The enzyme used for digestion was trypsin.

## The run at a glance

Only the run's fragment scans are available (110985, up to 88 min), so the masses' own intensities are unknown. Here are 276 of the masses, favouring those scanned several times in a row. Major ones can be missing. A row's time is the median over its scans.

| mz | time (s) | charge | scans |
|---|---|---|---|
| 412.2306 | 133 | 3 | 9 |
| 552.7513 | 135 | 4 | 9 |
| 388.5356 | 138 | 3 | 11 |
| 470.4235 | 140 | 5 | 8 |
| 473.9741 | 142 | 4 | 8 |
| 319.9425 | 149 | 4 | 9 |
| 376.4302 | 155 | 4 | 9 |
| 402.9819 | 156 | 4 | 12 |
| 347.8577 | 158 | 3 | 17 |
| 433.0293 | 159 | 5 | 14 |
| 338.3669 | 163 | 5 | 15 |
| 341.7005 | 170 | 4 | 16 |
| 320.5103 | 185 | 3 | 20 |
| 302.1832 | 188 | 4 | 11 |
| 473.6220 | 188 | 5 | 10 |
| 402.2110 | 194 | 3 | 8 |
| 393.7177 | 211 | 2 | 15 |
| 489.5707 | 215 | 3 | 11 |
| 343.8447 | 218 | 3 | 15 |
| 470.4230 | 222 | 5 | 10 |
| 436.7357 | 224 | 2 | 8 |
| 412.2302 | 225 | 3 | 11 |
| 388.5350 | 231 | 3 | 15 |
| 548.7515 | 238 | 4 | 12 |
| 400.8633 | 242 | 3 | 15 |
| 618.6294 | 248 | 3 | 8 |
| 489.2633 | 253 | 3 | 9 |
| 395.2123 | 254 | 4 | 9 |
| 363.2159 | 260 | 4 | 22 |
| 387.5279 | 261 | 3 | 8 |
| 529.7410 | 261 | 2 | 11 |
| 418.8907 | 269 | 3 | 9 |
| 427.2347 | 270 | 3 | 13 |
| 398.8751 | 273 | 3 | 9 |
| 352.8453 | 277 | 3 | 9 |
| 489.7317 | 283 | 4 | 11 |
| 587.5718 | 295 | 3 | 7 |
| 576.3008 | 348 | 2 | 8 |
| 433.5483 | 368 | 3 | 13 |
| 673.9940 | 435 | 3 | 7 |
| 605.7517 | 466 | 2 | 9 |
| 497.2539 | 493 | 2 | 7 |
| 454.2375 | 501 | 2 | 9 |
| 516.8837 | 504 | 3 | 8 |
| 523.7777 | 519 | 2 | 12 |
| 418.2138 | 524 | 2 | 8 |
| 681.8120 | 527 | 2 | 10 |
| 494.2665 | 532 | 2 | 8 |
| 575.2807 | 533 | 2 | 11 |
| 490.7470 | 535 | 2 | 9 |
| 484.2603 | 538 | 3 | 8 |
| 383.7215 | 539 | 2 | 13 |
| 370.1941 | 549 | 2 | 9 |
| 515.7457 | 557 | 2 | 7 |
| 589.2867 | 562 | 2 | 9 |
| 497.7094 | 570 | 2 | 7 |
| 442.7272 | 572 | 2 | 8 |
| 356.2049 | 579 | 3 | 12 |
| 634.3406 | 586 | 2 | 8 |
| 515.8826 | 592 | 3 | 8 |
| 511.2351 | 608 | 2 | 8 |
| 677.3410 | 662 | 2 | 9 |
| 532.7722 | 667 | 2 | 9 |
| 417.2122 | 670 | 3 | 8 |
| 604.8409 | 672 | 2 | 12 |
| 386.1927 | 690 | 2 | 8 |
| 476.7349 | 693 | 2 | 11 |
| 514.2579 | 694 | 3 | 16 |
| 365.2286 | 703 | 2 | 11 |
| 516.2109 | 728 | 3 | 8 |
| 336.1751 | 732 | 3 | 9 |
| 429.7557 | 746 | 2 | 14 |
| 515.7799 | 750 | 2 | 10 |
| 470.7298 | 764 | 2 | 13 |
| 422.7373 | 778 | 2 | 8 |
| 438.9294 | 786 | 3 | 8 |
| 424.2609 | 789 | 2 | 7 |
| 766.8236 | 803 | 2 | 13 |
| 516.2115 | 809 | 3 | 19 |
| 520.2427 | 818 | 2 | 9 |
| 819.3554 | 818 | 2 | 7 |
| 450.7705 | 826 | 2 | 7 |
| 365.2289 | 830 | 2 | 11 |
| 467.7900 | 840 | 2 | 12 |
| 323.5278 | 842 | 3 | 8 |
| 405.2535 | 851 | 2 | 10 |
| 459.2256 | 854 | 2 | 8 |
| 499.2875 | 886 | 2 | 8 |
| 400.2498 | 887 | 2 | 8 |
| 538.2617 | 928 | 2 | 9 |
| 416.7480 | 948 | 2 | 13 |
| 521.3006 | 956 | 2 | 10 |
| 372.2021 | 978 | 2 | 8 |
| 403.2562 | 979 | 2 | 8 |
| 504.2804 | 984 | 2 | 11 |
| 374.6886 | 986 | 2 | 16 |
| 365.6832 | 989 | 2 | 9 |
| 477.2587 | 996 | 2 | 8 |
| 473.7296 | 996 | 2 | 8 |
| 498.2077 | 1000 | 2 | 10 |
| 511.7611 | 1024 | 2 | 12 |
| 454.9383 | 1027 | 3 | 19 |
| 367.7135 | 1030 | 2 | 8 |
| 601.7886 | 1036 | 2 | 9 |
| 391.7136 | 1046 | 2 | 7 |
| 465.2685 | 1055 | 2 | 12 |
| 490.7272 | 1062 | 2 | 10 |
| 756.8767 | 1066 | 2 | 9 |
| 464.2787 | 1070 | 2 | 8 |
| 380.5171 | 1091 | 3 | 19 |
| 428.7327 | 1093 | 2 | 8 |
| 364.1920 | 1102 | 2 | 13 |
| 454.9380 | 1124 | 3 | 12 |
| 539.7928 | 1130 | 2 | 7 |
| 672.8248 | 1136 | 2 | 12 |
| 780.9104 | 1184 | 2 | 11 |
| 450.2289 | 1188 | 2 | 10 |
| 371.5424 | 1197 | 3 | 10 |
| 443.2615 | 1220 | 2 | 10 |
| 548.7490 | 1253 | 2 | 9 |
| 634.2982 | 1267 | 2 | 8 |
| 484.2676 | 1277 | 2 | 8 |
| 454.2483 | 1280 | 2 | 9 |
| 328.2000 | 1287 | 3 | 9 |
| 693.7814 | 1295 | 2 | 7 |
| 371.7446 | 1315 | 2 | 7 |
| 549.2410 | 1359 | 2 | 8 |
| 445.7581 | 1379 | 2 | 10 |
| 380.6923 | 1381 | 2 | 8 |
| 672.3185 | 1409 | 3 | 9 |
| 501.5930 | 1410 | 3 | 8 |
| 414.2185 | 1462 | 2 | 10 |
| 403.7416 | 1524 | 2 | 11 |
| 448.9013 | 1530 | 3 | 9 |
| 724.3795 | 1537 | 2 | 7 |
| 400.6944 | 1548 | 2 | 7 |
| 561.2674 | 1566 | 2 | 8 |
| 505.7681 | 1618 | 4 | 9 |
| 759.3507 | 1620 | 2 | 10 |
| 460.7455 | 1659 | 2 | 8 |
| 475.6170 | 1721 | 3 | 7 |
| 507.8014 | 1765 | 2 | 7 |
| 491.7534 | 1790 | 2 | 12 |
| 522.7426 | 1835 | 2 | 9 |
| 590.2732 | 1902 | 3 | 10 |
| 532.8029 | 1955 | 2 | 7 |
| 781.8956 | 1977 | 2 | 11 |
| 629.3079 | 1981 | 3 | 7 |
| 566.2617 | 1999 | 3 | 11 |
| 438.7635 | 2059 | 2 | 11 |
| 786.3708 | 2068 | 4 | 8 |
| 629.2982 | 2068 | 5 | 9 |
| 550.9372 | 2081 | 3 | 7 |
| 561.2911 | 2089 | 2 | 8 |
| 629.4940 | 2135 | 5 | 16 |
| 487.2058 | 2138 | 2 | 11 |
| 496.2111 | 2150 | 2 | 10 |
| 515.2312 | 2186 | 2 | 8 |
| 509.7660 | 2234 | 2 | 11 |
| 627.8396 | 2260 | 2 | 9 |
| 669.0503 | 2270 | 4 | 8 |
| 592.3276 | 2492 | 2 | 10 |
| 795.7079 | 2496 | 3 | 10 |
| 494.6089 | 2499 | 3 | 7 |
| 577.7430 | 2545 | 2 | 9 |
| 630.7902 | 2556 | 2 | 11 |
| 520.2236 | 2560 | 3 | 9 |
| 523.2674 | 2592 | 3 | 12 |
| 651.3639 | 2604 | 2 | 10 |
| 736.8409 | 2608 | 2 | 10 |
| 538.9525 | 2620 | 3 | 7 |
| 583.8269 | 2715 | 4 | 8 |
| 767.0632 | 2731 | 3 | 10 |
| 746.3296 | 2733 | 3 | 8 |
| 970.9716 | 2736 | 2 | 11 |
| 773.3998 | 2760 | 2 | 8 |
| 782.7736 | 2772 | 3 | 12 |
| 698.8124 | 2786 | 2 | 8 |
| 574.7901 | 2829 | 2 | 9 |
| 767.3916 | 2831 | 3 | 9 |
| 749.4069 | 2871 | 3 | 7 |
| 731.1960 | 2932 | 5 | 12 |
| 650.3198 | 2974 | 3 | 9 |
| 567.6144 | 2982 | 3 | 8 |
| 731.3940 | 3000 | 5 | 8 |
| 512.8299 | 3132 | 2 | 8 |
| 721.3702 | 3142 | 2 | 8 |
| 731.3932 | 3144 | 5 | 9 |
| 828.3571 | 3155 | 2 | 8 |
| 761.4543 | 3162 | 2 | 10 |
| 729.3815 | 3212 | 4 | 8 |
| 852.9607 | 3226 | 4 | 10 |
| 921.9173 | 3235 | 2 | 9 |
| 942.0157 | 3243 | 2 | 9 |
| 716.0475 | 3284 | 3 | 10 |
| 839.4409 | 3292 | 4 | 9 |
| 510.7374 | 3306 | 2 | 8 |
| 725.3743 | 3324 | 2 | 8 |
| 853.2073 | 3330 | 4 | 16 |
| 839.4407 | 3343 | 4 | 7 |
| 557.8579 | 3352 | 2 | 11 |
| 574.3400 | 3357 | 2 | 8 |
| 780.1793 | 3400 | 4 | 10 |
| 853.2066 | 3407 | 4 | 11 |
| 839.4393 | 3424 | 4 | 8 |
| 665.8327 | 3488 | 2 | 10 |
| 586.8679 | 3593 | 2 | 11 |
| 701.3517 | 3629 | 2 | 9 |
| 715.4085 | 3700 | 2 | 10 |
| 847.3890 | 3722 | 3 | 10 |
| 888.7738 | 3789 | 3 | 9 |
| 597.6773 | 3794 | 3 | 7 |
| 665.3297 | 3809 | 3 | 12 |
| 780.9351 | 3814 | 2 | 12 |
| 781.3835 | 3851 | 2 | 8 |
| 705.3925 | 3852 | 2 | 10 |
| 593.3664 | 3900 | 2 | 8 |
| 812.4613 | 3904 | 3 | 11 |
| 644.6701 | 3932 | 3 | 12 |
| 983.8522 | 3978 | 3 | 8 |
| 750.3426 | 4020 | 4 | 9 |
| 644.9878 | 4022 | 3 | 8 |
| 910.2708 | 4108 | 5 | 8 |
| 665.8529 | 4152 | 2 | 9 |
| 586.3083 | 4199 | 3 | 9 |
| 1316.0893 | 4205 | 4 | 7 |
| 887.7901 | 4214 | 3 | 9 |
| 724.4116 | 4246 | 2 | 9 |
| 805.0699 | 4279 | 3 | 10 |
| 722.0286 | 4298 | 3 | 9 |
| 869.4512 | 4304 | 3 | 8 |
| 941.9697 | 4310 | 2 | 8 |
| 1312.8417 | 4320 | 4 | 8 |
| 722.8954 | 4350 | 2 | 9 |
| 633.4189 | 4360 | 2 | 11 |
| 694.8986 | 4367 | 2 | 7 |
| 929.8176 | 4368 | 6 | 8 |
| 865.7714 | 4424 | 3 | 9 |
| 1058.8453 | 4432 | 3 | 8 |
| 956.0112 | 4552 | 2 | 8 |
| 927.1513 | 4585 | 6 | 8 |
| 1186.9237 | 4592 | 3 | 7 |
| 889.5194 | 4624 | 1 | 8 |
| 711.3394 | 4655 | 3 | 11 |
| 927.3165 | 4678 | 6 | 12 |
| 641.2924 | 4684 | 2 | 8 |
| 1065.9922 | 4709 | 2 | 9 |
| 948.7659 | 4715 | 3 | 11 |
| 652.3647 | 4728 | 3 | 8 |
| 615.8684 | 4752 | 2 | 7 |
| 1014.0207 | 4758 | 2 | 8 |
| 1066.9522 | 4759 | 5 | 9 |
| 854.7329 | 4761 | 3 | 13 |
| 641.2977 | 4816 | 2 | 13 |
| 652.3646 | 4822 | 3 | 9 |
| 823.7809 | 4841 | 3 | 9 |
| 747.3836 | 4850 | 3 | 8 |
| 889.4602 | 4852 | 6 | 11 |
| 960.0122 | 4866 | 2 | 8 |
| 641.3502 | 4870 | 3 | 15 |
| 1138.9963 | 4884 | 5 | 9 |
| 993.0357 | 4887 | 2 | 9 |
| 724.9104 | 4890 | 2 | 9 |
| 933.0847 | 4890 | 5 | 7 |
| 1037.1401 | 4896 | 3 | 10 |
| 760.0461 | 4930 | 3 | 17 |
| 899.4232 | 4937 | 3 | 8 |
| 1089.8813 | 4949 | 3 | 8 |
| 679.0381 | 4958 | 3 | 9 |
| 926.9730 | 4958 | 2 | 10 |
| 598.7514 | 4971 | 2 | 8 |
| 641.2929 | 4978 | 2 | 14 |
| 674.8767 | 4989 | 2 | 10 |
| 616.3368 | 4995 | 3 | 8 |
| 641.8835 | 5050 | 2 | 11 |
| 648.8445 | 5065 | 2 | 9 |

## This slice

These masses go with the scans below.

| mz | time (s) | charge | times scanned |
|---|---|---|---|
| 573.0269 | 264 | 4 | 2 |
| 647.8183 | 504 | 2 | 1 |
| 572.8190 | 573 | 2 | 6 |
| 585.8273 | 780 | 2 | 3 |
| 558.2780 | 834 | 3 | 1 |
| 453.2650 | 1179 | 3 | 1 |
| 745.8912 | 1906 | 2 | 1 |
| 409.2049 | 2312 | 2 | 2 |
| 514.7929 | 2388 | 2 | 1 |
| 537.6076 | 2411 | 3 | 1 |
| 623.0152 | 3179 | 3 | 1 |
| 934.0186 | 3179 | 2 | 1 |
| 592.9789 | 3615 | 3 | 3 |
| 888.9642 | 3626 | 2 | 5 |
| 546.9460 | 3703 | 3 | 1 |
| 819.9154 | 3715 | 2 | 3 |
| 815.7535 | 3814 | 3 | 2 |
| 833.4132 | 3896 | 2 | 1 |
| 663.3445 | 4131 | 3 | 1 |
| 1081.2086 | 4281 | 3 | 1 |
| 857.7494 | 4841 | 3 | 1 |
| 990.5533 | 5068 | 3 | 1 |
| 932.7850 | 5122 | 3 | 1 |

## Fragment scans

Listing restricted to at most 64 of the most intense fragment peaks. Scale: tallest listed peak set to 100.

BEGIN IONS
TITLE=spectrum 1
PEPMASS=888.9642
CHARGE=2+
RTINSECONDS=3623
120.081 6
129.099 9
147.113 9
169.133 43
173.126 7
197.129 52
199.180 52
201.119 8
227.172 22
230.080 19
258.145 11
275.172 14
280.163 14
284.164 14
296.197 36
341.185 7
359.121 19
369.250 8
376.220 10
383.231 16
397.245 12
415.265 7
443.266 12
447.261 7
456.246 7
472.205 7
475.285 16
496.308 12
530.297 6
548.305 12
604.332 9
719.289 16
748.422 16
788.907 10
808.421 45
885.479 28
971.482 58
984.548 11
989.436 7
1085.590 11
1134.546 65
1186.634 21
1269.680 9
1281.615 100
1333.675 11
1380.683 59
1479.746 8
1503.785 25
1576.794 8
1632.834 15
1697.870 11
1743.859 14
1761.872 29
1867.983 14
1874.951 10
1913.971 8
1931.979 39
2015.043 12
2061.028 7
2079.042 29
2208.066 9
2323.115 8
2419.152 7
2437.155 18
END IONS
What each peak is: 147.113 [y1 +K] | 275.172 [y2 +Q] | 475.285 [y4 +TV] | 604.332 [y5 +E] | 808.421 [y7 +GF] | 971.482 [y8 +Y] | 1134.546 [y9 +Y] | 1281.615 [y10 +F] | 1380.683 [y11 +V] | 1479.746 [y12 +V] | 1576.794 [y13 +P] | 788.907 [y13^2+] | 397.245 [b4] | 496.308 [b5 +V] | 258.145 [y2-NH3] | 280.163 [b3-H2O] | 173.126 [a2] | 369.250 [a4] | 296.197 [internal-PVV] | 383.231 [internal-SPVV] | 443.266 [internal-PVVF] | 120.081 [imm F]
Likeliest peptide: ISPVVFYYGFETVQK (very high)

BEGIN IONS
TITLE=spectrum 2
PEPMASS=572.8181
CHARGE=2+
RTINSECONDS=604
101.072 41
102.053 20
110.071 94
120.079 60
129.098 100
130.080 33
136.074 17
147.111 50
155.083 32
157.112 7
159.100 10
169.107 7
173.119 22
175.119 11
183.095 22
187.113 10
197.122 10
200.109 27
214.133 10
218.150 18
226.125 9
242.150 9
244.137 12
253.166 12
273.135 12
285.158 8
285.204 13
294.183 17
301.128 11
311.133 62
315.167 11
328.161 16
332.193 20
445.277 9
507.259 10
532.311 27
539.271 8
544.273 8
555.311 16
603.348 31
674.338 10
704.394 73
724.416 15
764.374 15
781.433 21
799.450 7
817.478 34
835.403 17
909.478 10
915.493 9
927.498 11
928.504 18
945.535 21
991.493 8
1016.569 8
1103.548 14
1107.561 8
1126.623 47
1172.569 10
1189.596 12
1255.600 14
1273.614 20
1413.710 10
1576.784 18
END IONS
What each peak is: 147.111 [y1 +K] | 218.150 [y2 +A] | 332.193 [y3 +N] | 445.277 [y4 +I] | 532.311 [y5 +S] | 603.348 [y6 +A] | 704.394 [y7 +T] | 817.478 [y8 +L] | 945.535 [y9 +Q] | 1016.569 [y10 +A] | 328.161 [b3 +QAQ] | 927.498 [b9] | 315.167 [y3-NH3] | 928.504 [y9-NH3] | 311.133 [b3-NH3] | 909.478 [b9-H2O] | 101.072 [a1]
Likeliest peptide: QAQLTASINAK (very high)

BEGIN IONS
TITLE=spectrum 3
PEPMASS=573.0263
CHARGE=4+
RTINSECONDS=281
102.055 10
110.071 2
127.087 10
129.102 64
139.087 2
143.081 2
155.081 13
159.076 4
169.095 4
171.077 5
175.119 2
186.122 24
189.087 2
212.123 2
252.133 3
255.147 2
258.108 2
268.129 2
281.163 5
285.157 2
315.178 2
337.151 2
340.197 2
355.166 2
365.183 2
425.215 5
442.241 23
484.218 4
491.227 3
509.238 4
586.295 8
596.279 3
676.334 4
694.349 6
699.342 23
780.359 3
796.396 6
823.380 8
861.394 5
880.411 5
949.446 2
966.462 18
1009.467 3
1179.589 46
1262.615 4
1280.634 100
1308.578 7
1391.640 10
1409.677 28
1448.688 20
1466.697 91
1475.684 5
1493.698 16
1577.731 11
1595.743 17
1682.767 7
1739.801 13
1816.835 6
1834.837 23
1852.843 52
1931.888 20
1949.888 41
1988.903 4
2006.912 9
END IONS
What each peak is: -
Likeliest peptide: no reliable match

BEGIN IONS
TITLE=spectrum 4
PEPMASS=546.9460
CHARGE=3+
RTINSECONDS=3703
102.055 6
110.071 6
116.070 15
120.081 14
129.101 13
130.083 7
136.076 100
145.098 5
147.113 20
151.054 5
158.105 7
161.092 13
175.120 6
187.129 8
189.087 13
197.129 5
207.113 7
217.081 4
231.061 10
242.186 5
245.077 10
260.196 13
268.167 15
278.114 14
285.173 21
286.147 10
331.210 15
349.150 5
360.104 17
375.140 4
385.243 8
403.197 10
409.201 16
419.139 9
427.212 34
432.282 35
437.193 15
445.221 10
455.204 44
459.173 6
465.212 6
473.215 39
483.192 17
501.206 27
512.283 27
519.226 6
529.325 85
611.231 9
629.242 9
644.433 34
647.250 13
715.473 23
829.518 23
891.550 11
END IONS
What each peak is: 147.113 [y1 +K] | 260.196 [y2 +L] | 432.282 [y4 +TA] | 644.433 [y6 +VI] | 715.473 [y7 +A] | 829.518 [y8 +N] | 189.087 [b2 +ST] | 419.139 [b4 +DD] | 647.250 [b6 +EV] | 129.101 [y1-H2O] | 242.186 [y2-H2O] | 629.242 [b6-H2O] | 161.092 [a2] | 349.150 [internal-YNA] | 360.104 [internal-DDE] | 385.243 [internal-AVIT] | 459.173 [internal-DDEV] | 102.055 [imm E] | 136.076 [imm Y]
Likeliest peptide: STDDEVYNAVITALK (very high)

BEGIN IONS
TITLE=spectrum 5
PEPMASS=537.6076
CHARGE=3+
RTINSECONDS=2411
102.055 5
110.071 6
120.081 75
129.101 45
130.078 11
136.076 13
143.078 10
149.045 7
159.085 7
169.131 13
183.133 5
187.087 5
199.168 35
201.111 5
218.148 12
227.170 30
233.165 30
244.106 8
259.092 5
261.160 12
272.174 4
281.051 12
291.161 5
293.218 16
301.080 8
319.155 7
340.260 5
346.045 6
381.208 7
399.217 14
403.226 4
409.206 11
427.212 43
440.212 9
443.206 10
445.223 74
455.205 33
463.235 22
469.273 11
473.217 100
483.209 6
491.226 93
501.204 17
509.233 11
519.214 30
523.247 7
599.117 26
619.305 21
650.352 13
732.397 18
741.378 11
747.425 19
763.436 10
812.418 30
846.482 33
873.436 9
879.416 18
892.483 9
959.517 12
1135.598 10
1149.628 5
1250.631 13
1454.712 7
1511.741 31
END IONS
What each peak is: 218.148 [y2 +AK] | 650.352 [y6] | 763.436 [y7 +I] | 892.483 [y8 +E] | 1135.598 [y10 +DK] | 1250.631 [y11 +N(deam)] | 1454.712 [y13 +GF] | 1511.741 [y14 +G] | 129.101 [a2] | 102.055 [imm E] | 120.081 [imm F]
Likeliest peptide: VGGFN(deam)DKEIGEVFAK (high)

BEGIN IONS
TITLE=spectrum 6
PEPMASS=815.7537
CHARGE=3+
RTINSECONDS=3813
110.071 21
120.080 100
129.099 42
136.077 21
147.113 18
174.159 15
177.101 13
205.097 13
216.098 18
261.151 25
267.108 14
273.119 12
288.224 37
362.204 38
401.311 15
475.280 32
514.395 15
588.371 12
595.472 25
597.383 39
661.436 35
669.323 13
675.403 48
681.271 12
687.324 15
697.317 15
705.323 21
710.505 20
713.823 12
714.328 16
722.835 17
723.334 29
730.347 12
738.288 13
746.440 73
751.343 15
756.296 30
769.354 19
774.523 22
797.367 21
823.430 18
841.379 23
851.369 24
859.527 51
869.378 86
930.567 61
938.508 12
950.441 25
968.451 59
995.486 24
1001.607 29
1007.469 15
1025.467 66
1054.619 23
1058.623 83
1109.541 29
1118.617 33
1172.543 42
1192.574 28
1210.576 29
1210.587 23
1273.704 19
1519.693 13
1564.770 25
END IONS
What each peak is: 147.113 [y1 +K] | 261.151 [y2 +N] | 362.204 [y3 +T] | 475.280 [y4 +I] | 588.371 [y5 +I] | 675.403 [y6 +S] | 746.440 [y7 +A] | 859.527 [y8 +L] | 930.567 [y9 +A] | 1001.607 [y10 +A] | 1058.623 [y11 +G] | 1273.704 [y13 +SQ] | 267.108 [b2 +EH] | 756.296 [b7] | 869.378 [b8 +I] | 968.451 [b9 +V] | 1025.467 [b10 +G] | 1172.543 [b11 +F] | 722.835 [b14^2+ +SQG] | 681.271 [b6-H2O] | 738.288 [b7-H2O] | 851.369 [b8-H2O] | 950.441 [b9-H2O] | 1007.469 [b10-H2O] | 713.823 [b14-H2O^2+] | 841.379 [a8] | 177.101 [internal-GF-CO] | 205.097 [internal-GF] | 216.098 [internal-SQ] | 273.119 [internal-SQG] | 110.071 [imm H] | 120.080 [imm F] | 136.077 [imm Y] | 714.328 [b14-H2O^2+ iso1] | 723.334 [b14^2+ iso1]
Likeliest peptide: EHGPYDGIVGFSQGAALASIITNK (very high)

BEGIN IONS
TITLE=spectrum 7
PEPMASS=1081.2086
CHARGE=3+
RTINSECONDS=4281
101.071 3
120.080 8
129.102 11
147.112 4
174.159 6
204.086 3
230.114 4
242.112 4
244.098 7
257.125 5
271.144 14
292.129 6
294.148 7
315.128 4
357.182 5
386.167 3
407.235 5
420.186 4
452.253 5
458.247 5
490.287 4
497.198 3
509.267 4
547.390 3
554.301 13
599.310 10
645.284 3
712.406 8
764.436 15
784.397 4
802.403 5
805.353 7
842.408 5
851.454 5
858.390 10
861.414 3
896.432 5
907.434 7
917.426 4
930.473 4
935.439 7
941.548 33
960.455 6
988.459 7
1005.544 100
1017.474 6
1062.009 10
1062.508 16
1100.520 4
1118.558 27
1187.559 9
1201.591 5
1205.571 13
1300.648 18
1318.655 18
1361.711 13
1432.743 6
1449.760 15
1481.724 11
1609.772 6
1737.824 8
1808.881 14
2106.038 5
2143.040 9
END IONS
What each peak is: 147.112 [y1 +K] | 294.148 [y2 +M(ox)] | 407.235 [y3 +I] | 554.301 [y4 +F] | 764.436 [y6 +PI] | 851.454 [y7 +S] | 1005.544 [y9 +PG] | 1361.711 [y12 +NEI] | 1432.743 [y13 +A] | 858.390 [b7] | 1118.558 [b9 +FL] | 1205.571 [b10 +S] | 1318.655 [b11 +L] | 1481.724 [b12 +Y] | 1609.772 [b13 +Q] | 1737.824 [b14 +Q] | 1808.881 [b15 +A] | 1062.009 [b18^2+ +ANE] | 129.102 [y1-H2O] | 941.548 [y9-CH4SO] | 2106.038 [y19-NH3] | 1100.520 [b9-H2O] | 1187.559 [b10-H2O] | 1300.648 [b11-H2O] | 896.432 [b15-NH3^2+] | 988.459 [b17-H2O^2+] | 242.112 [internal-PGS] | 257.125 [internal-QQ] | 292.129 [internal-YQ] | 315.128 [internal-ANE] | 386.167 [internal-AANE] | 420.186 [internal-YQQ] | 452.253 [internal-PGSPI] | 101.071 [imm Q] | 120.080 [imm F] | 1062.508 [b18^2+ iso1]
Likeliest peptide: KVENEEEFLSLYQQAANEIPGSPIFIM(ox)K isolated at M+1 (very high)

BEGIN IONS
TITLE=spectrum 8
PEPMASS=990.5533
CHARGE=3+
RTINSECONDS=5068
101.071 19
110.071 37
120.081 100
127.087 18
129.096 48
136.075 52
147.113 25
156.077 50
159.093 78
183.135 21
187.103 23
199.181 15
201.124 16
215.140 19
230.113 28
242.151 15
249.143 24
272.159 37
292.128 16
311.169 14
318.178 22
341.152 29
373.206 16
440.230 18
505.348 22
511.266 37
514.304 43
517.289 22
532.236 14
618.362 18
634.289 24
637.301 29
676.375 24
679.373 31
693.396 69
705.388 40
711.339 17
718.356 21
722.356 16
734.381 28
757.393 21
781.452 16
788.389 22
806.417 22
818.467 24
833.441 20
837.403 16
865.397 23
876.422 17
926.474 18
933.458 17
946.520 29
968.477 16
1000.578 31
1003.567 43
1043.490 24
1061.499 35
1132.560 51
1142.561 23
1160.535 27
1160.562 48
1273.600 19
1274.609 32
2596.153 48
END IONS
What each peak is: 147.113 [y1 +K] | 514.304 [y5] | 734.381 [y7 +GY] | 833.441 [y8 +V] | 946.520 [y9 +L] | 1003.567 [y10 +G] | 693.396 [b7] | 1000.578 [b10 +PPL] | 249.143 [y5-NH3^2+] | 676.375 [b7-NH3] | 311.169 [internal-PNV] | 101.071 [imm Q] | 136.075 [imm Y]
Likeliest peptide: APSNPLLPPLPGQESLLQIGLVGYPNVGK isolated at M+1 (moderate) / APSNPLLPPLPGQESLLQ(deam)IGLVGYPNVGK (very low)
A deamidated peptide is hard to tell from a heavier isotope of the unmodified one.

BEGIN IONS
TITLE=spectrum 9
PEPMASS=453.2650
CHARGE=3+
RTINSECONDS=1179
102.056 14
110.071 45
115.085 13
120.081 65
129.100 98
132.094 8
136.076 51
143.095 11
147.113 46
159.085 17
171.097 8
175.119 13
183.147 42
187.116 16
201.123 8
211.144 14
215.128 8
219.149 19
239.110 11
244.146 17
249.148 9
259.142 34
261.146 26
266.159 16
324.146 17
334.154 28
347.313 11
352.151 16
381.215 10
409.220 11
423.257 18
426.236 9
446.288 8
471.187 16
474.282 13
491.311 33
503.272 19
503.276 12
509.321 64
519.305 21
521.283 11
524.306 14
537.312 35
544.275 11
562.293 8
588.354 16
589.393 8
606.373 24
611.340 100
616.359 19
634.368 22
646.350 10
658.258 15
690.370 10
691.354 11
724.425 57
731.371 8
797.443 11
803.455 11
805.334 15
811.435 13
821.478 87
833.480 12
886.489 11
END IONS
What each peak is: 147.113 [y1 +K] | 423.257 [y3 +YL] | 524.306 [y4 +T] | 611.340 [y5 +S] | 724.425 [y6 +L] | 821.478 [y7 +P] | 266.159 [b2 +KH] | 537.312 [b5 +GTI] | 634.368 [b6 +P] | 519.305 [b5-H2O] | 616.359 [b6-H2O] | 509.321 [a5] | 606.373 [a6] | 352.151 [internal-STY] | 409.220 [internal-HGTI] | 110.071 [imm H] | 136.076 [imm Y]
Likeliest peptide: KHGTIPLSTYLK (very high)

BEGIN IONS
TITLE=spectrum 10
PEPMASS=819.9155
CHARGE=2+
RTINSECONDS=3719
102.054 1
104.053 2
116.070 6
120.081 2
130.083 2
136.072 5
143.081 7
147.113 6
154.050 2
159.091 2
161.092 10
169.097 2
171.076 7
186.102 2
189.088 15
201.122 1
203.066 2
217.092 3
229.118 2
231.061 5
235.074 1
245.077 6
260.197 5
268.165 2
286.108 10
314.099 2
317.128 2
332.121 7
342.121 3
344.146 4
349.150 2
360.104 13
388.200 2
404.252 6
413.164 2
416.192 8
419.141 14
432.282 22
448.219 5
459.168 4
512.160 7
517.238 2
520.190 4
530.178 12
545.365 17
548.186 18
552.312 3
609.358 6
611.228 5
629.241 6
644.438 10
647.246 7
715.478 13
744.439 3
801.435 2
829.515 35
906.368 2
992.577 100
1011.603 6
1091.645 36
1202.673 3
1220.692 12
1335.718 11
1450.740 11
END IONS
Same neutral mass as scan 4, at another charge and at about the same time. Recurring here: scan 4's b4, b6, y1, y2, y4, y6, y7 and y8.
What each peak is: 147.113 [y1 +K] | 260.197 [y2 +L] | 432.282 [y4 +TA] | 545.365 [y5 +I] | 644.438 [y6 +V] | 715.478 [y7 +A] | 829.515 [y8 +N] | 992.577 [y9 +Y] | 1091.645 [y10 +V] | 1220.692 [y11 +E] | 1335.718 [y12 +D] | 1450.740 [y13 +D] | 189.088 [b2 +ST] | 419.141 [b4 +DD] | 548.186 [b5 +E] | 647.246 [b6 +V] | 1202.673 [y11-H2O] | 171.076 [b2-H2O] | 286.108 [b3-H2O] | 530.178 [b5-H2O] | 629.241 [b6-H2O] | 161.092 [a2] | 520.190 [a5] | 201.122 [internal-EV-CO] | 203.066 [internal-DD-CO] | 229.118 [internal-EV] | 231.061 [internal-DD] | 245.077 [internal-DE] | 344.146 [internal-DEV] | 349.150 [internal-YNA] | 360.104 [internal-DDE] | 448.219 [internal-VYNA] | 102.054 [imm E]
Likeliest peptide: STDDEVYNAVITALK (very high)

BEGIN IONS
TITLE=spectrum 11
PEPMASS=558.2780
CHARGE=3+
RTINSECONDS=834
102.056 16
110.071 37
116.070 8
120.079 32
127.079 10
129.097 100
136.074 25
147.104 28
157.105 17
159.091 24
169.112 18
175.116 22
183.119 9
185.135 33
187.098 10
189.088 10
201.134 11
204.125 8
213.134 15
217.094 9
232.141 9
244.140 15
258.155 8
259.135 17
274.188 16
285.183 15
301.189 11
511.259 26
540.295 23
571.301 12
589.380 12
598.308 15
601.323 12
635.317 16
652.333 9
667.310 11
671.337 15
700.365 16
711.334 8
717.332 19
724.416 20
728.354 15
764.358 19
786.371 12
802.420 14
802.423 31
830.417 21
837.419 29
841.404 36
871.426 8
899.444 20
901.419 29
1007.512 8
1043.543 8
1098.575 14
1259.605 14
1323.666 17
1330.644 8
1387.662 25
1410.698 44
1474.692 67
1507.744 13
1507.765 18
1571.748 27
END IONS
What each peak is: -
Likeliest peptide: not identified

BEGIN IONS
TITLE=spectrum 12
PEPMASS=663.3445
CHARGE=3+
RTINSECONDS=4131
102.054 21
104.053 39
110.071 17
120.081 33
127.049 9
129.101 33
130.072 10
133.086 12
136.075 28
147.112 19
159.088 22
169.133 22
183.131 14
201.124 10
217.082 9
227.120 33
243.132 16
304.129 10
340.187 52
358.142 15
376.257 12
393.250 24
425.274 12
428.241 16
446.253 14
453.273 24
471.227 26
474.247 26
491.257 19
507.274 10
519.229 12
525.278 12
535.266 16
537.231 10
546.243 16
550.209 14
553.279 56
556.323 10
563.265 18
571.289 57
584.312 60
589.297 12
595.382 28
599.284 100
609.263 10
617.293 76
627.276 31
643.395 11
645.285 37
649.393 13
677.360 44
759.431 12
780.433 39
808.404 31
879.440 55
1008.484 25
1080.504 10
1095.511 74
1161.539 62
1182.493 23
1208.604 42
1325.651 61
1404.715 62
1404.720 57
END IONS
What each peak is: 147.112 [y1 +K] | 376.257 [y3 +TK] | 677.360 [y5 +WD] | 808.404 [y6 +M] | 879.440 [y7 +A] | 1008.484 [y8 +E] | 1095.511 [y9 +S] | 1208.604 [y10 +L] | 1404.720 [y12 +PV] | 358.142 [b3 +MPE] | 471.227 [b4 +L] | 584.312 [b5 +I] | 780.433 [b7 +PV] | 129.101 [y1-H2O] | 340.187 [internal-PEL] | 453.273 [internal-PELI] | 649.393 [internal-PELIPV] | 102.054 [imm E] | 104.053 [imm M]
Likeliest peptide: MPELIPVLSEAMWDTKK (very high)

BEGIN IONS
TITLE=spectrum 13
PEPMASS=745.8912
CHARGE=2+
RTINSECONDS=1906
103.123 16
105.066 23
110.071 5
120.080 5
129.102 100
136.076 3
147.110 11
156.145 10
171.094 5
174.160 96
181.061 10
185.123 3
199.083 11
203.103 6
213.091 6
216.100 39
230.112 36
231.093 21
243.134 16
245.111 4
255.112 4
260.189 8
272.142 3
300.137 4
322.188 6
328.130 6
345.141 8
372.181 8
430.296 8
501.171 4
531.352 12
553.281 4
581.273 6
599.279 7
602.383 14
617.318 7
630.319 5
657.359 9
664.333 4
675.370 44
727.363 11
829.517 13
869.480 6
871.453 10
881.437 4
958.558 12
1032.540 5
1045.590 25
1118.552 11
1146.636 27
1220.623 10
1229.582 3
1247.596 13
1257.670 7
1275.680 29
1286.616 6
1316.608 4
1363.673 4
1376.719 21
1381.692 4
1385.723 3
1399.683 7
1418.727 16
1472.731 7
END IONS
What each peak is: 531.352 [y5] | 602.383 [y6 +A] | 829.517 [y8 +NL] | 958.558 [y9 +E] | 1045.590 [y10 +S] | 1146.636 [y11 +T] | 1275.680 [y12 +E] | 216.100 [b2 +SQ] | 345.141 [b3 +E] | 129.102 [y1-H2O] | 1257.670 [y12-H2O] | 1385.723 [y13-H2O] | 230.112 [internal-ATG]
Likeliest peptide: SQETSENLATGILK (very high)

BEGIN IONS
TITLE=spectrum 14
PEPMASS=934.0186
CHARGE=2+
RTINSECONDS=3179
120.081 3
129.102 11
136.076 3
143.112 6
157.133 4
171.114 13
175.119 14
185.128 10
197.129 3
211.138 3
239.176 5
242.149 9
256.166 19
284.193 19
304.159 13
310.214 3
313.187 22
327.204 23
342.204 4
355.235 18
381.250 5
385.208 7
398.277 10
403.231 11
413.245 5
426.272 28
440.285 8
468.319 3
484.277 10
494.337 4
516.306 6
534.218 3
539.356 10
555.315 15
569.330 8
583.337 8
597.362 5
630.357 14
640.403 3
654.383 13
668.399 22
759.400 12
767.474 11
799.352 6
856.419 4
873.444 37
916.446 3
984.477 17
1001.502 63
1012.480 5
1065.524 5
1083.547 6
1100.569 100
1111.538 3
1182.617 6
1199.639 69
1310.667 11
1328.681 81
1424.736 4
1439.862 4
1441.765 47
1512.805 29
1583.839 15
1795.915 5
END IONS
What each peak is: 175.119 [y1 +R] | 304.159 [y2 +E] | 403.231 [y3 +V] | 630.357 [y5 +NL] | 759.400 [y6 +E] | 873.444 [y7 +N] | 1001.502 [y8 +Q] | 1100.569 [y9 +V] | 1199.639 [y10 +V] | 1328.681 [y11 +E] | 1441.765 [y12 +L] | 1512.805 [y13 +A] | 1583.839 [y14 +A] | 171.114 [b2 +VA] | 355.235 [b4 +IA] | 426.272 [b5 +A] | 539.356 [b6 +L] | 668.399 [b7 +E] | 767.474 [b8 +V] | 856.419 [y7-NH3] | 984.477 [y8-NH3] | 1083.547 [y9-NH3] | 1182.617 [y10-NH3] | 1310.667 [y11-H2O] | 1424.736 [y12-NH3] | 398.277 [a5] | 640.403 [a7] | 157.133 [internal-AI-CO] | 185.128 [internal-AI] | 256.166 [internal-AIA] | 327.204 [internal-VVQ] | 342.204 [internal-LEV] | 385.208 [internal-AALE]
Likeliest peptide: VAIAALEVVQNENLVER (very high)

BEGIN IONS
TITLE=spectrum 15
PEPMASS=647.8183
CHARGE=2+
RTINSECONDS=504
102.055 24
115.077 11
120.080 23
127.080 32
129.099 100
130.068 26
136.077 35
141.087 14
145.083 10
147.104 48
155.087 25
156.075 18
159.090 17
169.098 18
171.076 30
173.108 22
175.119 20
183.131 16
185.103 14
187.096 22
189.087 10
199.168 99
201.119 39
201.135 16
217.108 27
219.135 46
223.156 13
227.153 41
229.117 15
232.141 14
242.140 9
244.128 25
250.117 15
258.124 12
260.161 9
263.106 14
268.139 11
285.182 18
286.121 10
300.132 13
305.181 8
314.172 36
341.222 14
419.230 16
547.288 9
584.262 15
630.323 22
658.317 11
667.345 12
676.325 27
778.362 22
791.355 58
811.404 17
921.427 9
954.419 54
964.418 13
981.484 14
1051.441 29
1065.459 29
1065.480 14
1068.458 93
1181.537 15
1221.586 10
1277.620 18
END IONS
What each peak is: 305.181 [y3 +ASK] | 419.230 [y4 +N] | 547.288 [y5 +Q] | 676.325 [y6 +E] | 791.355 [y7 +D] | 954.419 [y8 +Y] | 1068.458 [y9 +N] | 1181.537 [y10 +L] | 341.222 [b3 +LLN] | 658.317 [y6-H2O] | 1051.441 [y9-NH3] | 102.055 [imm E] | 136.077 [imm Y]
Likeliest peptide: LLNYDEQNASK (very high)

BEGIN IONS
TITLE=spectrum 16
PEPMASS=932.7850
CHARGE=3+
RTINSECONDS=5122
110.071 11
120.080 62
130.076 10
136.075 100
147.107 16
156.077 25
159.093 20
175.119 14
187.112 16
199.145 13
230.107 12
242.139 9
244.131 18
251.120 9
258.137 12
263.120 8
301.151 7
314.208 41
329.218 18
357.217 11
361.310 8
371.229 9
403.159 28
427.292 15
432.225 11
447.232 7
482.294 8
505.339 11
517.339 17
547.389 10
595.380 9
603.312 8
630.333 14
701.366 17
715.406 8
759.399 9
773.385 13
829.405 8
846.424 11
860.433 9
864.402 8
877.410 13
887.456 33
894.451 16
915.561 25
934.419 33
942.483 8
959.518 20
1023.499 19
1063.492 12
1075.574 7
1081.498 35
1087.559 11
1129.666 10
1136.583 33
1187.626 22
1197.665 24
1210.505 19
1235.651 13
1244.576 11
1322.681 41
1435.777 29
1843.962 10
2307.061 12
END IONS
What each peak is: 156.077 [y1 +H] | 432.225 [y3 +YI] | 877.410 [y7] | 934.419 [y8 +G] | 1081.498 [y9 +F] | 1244.576 [y10 +Y] | 244.131 [b3 +VSG] | 357.217 [b4 +I] | 846.424 [b8] | 959.518 [b9 +I] | 1187.626 [b11 +ID] | 1063.492 [y9-H2O] | 829.405 [b8-NH3] | 942.483 [b9-NH3] | 329.218 [a4] | 371.229 [internal-SGIL] | 110.071 [imm H] | 120.080 [imm F] | 136.075 [imm Y]
Likeliest peptide: VSGILFDNIIDYTTYFGTNTEYIH (high)

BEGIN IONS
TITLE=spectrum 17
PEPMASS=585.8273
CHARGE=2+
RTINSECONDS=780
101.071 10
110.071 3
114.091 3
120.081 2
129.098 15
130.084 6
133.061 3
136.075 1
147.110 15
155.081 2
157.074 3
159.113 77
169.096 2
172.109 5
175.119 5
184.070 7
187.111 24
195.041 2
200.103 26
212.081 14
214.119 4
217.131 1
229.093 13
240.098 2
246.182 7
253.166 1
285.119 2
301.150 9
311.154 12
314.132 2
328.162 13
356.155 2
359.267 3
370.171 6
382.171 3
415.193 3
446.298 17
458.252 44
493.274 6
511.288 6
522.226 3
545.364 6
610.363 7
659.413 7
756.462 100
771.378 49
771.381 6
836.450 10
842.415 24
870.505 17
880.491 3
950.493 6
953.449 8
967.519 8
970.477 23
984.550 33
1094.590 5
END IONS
What each peak is: 147.110 [y1 +K] | 246.182 [y2 +V] | 359.267 [y3 +L] | 446.298 [y4 +S] | 545.364 [y5 +V] | 659.413 [y6 +N] | 756.462 [y7 +P] | 870.505 [y8 +N] | 984.550 [y9 +N] | 187.111 [b2 +SV] | 301.150 [b3 +N] | 415.193 [b4 +N] | 967.519 [y9-NH3] | 169.096 [b2-H2O] | 159.113 [a2] | 214.119 [internal-VN] | 229.093 [internal-NN] | 328.162 [internal-VNN] | 511.288 [internal-PNVSL]
Likeliest peptide: SVNNPNVSLVK (very high)

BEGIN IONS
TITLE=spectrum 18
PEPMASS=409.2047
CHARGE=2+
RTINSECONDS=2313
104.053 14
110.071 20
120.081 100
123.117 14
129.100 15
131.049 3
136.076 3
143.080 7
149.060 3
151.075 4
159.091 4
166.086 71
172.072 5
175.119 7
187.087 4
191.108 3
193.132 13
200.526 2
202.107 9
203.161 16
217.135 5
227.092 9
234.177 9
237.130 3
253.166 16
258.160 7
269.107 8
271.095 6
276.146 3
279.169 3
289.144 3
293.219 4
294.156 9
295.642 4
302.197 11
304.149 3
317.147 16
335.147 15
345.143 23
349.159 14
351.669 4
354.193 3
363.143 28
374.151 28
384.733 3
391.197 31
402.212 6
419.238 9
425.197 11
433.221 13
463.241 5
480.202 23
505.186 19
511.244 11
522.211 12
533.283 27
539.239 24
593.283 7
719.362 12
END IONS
What each peak is: 166.086 [y1 +F] | 279.169 [y2 +I] | 172.072 [b2 +NG] | 539.239 [b5 +VHM] | 522.211 [b5-NH3] | 511.244 [a5] | 294.156 [internal-GVH] | 425.197 [internal-GVHM] | 104.053 [imm M] | 110.071 [imm H] | 120.081 [imm F]
Likeliest peptide: NGVHMIF (moderate)

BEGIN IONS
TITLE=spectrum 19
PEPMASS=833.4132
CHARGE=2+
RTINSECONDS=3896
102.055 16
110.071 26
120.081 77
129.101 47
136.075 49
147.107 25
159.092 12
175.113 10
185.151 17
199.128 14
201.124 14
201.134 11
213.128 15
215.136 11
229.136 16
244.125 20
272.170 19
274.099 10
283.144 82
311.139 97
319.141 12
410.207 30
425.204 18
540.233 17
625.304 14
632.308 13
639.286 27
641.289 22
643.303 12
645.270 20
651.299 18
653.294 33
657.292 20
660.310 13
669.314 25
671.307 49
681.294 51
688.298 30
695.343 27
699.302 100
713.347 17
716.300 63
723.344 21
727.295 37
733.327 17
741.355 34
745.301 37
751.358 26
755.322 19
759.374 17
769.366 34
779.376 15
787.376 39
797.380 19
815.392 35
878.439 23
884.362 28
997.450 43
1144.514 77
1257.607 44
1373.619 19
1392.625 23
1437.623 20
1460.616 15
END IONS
What each peak is: 425.204 [y3 +YDK] | 540.233 [y4 +D] | 641.289 [y5 +T] | 755.322 [y6 +N] | 884.362 [y7 +E] | 997.450 [y8 +L] | 1144.514 [y9 +F] | 1257.607 [y10 +I] | 759.374 [y12^2+ +FI] | 129.101 [y1-H2O] | 244.125 [y2-H2O] | 102.055 [imm E] | 120.081 [imm F] | 136.075 [imm Y]
Likeliest peptide: FFIIFLENTDYDK isolated at M+1 (very high)

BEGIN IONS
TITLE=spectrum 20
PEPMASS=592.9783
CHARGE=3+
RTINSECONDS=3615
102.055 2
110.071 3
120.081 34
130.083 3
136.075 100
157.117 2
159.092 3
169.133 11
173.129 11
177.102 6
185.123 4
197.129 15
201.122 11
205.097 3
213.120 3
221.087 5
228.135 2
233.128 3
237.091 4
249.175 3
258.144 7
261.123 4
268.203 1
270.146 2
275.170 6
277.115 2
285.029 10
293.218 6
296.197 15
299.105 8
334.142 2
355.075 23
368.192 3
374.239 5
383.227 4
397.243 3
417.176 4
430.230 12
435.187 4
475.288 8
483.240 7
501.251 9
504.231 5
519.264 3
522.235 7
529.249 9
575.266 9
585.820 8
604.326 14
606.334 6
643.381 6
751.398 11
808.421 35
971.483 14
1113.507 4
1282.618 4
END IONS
Same neutral mass as scan 1, at another charge and at about the same time. The peaks in common include that scan's b4, y2, y4, y5, y7 and y8.
What each peak is: 275.170 [y2 +QK] | 374.239 [y3 +V] | 475.288 [y4 +T] | 604.326 [y5 +E] | 751.398 [y6 +F] | 808.421 [y7 +G] | 971.483 [y8 +Y] | 201.122 [b2 +IS] | 397.243 [b4 +PV] | 643.381 [b6 +VF] | 258.144 [y2-NH3] | 173.129 [a2] | 169.133 [internal-PV-CO] | 177.102 [internal-GF-CO] | 197.129 [internal-PV] | 205.097 [internal-GF] | 228.135 [internal-VQ] | 296.197 [internal-PVV] | 383.227 [internal-SPVV] | 435.187 [internal-GFET] | 102.055 [imm E] | 120.081 [imm F] | 136.075 [imm Y]
Likeliest peptide: ISPVVFYYGFETVQK (very high)

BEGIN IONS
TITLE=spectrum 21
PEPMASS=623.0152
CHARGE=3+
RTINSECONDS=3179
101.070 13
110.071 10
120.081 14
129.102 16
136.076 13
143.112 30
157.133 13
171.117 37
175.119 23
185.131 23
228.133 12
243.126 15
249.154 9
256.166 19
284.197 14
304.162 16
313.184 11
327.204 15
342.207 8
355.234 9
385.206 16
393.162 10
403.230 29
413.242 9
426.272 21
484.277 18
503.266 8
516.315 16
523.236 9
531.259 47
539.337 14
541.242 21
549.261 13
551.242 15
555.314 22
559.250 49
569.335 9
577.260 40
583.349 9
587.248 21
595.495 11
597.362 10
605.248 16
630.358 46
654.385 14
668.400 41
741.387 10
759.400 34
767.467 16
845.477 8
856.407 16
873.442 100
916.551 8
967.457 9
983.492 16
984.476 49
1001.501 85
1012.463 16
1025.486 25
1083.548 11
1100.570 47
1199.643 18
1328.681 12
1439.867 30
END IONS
Same neutral mass as scan 14, in a different charge state and at about the same time. Recurring here: scan 14's y3, y5, y6, y7, y8, y9, y10 and y11.
What each peak is: 175.119 [y1 +R] | 304.162 [y2 +E] | 403.230 [y3 +V] | 516.315 [y4 +L] | 630.358 [y5 +N] | 759.400 [y6 +E] | 873.442 [y7 +N] | 1001.501 [y8 +Q] | 1100.570 [y9 +V] | 1199.643 [y10 +V] | 1328.681 [y11 +E] | 284.197 [b3 +VAI] | 355.234 [b4 +A] | 426.272 [b5 +A] | 668.400 [b7 +LE] | 767.467 [b8 +V] | 741.387 [y6-H2O] | 983.492 [y8-H2O] | 984.476 [y8-NH3] | 1083.548 [y9-NH3] | 228.133 [internal-VQ] | 256.166 [internal-AIA] | 327.204 [internal-VVQ] | 385.206 [internal-AALE] | 413.242 [internal-ALEV] | 101.070 [imm Q]
Likeliest peptide: VAIAALEVVQNENLVER (very high)

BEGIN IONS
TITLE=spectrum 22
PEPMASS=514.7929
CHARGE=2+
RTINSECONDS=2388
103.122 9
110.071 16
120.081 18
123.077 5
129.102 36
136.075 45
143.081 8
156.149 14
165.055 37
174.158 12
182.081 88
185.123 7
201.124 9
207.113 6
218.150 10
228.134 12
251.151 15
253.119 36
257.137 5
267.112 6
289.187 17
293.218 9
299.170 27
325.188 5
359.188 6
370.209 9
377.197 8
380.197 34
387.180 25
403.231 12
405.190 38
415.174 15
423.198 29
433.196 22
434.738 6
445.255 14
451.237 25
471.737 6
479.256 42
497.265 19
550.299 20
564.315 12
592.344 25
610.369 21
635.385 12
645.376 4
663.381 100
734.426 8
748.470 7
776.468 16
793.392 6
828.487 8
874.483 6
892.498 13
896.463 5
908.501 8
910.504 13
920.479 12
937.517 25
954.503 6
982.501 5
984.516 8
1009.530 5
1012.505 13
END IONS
What each peak is: 182.081 [y1 +Y] | 253.119 [y2 +A] | 251.151 [b2 +LH] | 380.197 [b3 +E] | 479.256 [b4 +V] | 592.344 [b5 +I] | 663.381 [b6 +A] | 776.468 [b7 +I] | 645.376 [b6-H2O] | 635.385 [a6] | 748.470 [a7] | 110.071 [imm H] | 136.075 [imm Y]
Likeliest peptide: LHEVIAIAY (very high)

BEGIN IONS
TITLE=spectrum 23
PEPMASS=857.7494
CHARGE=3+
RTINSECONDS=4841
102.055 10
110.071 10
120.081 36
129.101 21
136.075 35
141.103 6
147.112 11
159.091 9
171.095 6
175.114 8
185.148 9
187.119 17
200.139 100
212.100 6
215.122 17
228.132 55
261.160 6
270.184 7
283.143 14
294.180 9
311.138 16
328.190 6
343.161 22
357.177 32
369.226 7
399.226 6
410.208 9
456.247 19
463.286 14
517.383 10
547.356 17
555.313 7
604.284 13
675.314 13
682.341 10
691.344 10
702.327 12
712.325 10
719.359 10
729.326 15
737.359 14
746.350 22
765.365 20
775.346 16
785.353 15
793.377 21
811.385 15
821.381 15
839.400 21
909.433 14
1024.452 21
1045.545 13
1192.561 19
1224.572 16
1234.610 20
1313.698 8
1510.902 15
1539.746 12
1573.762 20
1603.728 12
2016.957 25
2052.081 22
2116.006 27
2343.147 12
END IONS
What each peak is: 147.112 [y1 +K] | 294.180 [y2 +F] | 604.284 [y4 +YM(ox)] | 675.314 [y5 +A] | 746.350 [y6 +A] | 909.433 [y7 +Y] | 1024.452 [y8 +D] | 1224.572 [y10 +TV] | 2016.957 [y17] | 2116.006 [y18 +V] | 228.132 [b2 +NI] | 357.177 [b3 +E] | 456.247 [b4 +V] | 555.313 [b5 +V] | 1234.610 [b11] | 129.101 [y1-H2O] | 729.326 [y6-NH3] | 200.139 [a2] | 261.160 [internal-FI] | 270.184 [internal-VVA] | 399.226 [internal-EVVA] | 102.055 [imm E] | 120.081 [imm F] | 136.075 [imm Y]
Likeliest peptide: NIEVVAINDPFITVDYAAYM(ox)FK, carrying a sodium ion in place of a proton (+21.982 Da) at an undetermined site (high)

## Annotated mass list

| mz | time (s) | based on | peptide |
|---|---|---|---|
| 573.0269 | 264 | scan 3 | unknown |
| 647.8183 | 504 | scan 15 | LLNYDEQNASK |
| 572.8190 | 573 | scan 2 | QAQLTASINAK |
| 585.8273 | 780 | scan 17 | SVNNPNVSLVK |
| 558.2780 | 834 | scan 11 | unknown |
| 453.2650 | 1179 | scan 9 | KHGTIPLSTYLK |
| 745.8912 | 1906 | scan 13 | SQETSENLATGILK |
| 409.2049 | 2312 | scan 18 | NGVHMIF (uncertain) |
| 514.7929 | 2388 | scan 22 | LHEVIAIAY |
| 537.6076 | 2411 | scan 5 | VGGFN(deam)DKEIGEVFAK |
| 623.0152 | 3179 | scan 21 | VAIAALEVVQNENLVER |
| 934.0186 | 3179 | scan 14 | VAIAALEVVQNENLVER |
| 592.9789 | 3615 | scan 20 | ISPVVFYYGFETVQK |
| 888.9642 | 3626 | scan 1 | ISPVVFYYGFETVQK |
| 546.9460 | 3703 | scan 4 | STDDEVYNAVITALK |
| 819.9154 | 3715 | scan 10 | STDDEVYNAVITALK |
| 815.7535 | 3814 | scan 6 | EHGPYDGIVGFSQGAALASIITNK |
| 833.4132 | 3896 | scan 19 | FFIIFLENTDYDK isolated at M+1 |
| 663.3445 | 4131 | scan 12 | MPELIPVLSEAMWDTKK |
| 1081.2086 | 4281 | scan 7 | KVENEEEFLSLYQQAANEIPGSPIFIM(ox)K isolated at M+1 |
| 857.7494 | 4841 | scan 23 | NIEVVAINDPFITVDYAAYM(ox)FK with a sodium ion in place of a proton (+21.982 Da) (unlocalised) |
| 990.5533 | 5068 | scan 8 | APSNPLLPPLPGQESLLQIGLVGYPNVGK isolated at M+1 (uncertain) |
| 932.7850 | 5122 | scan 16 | VSGILFDNIIDYTTYFGTNTEYIH |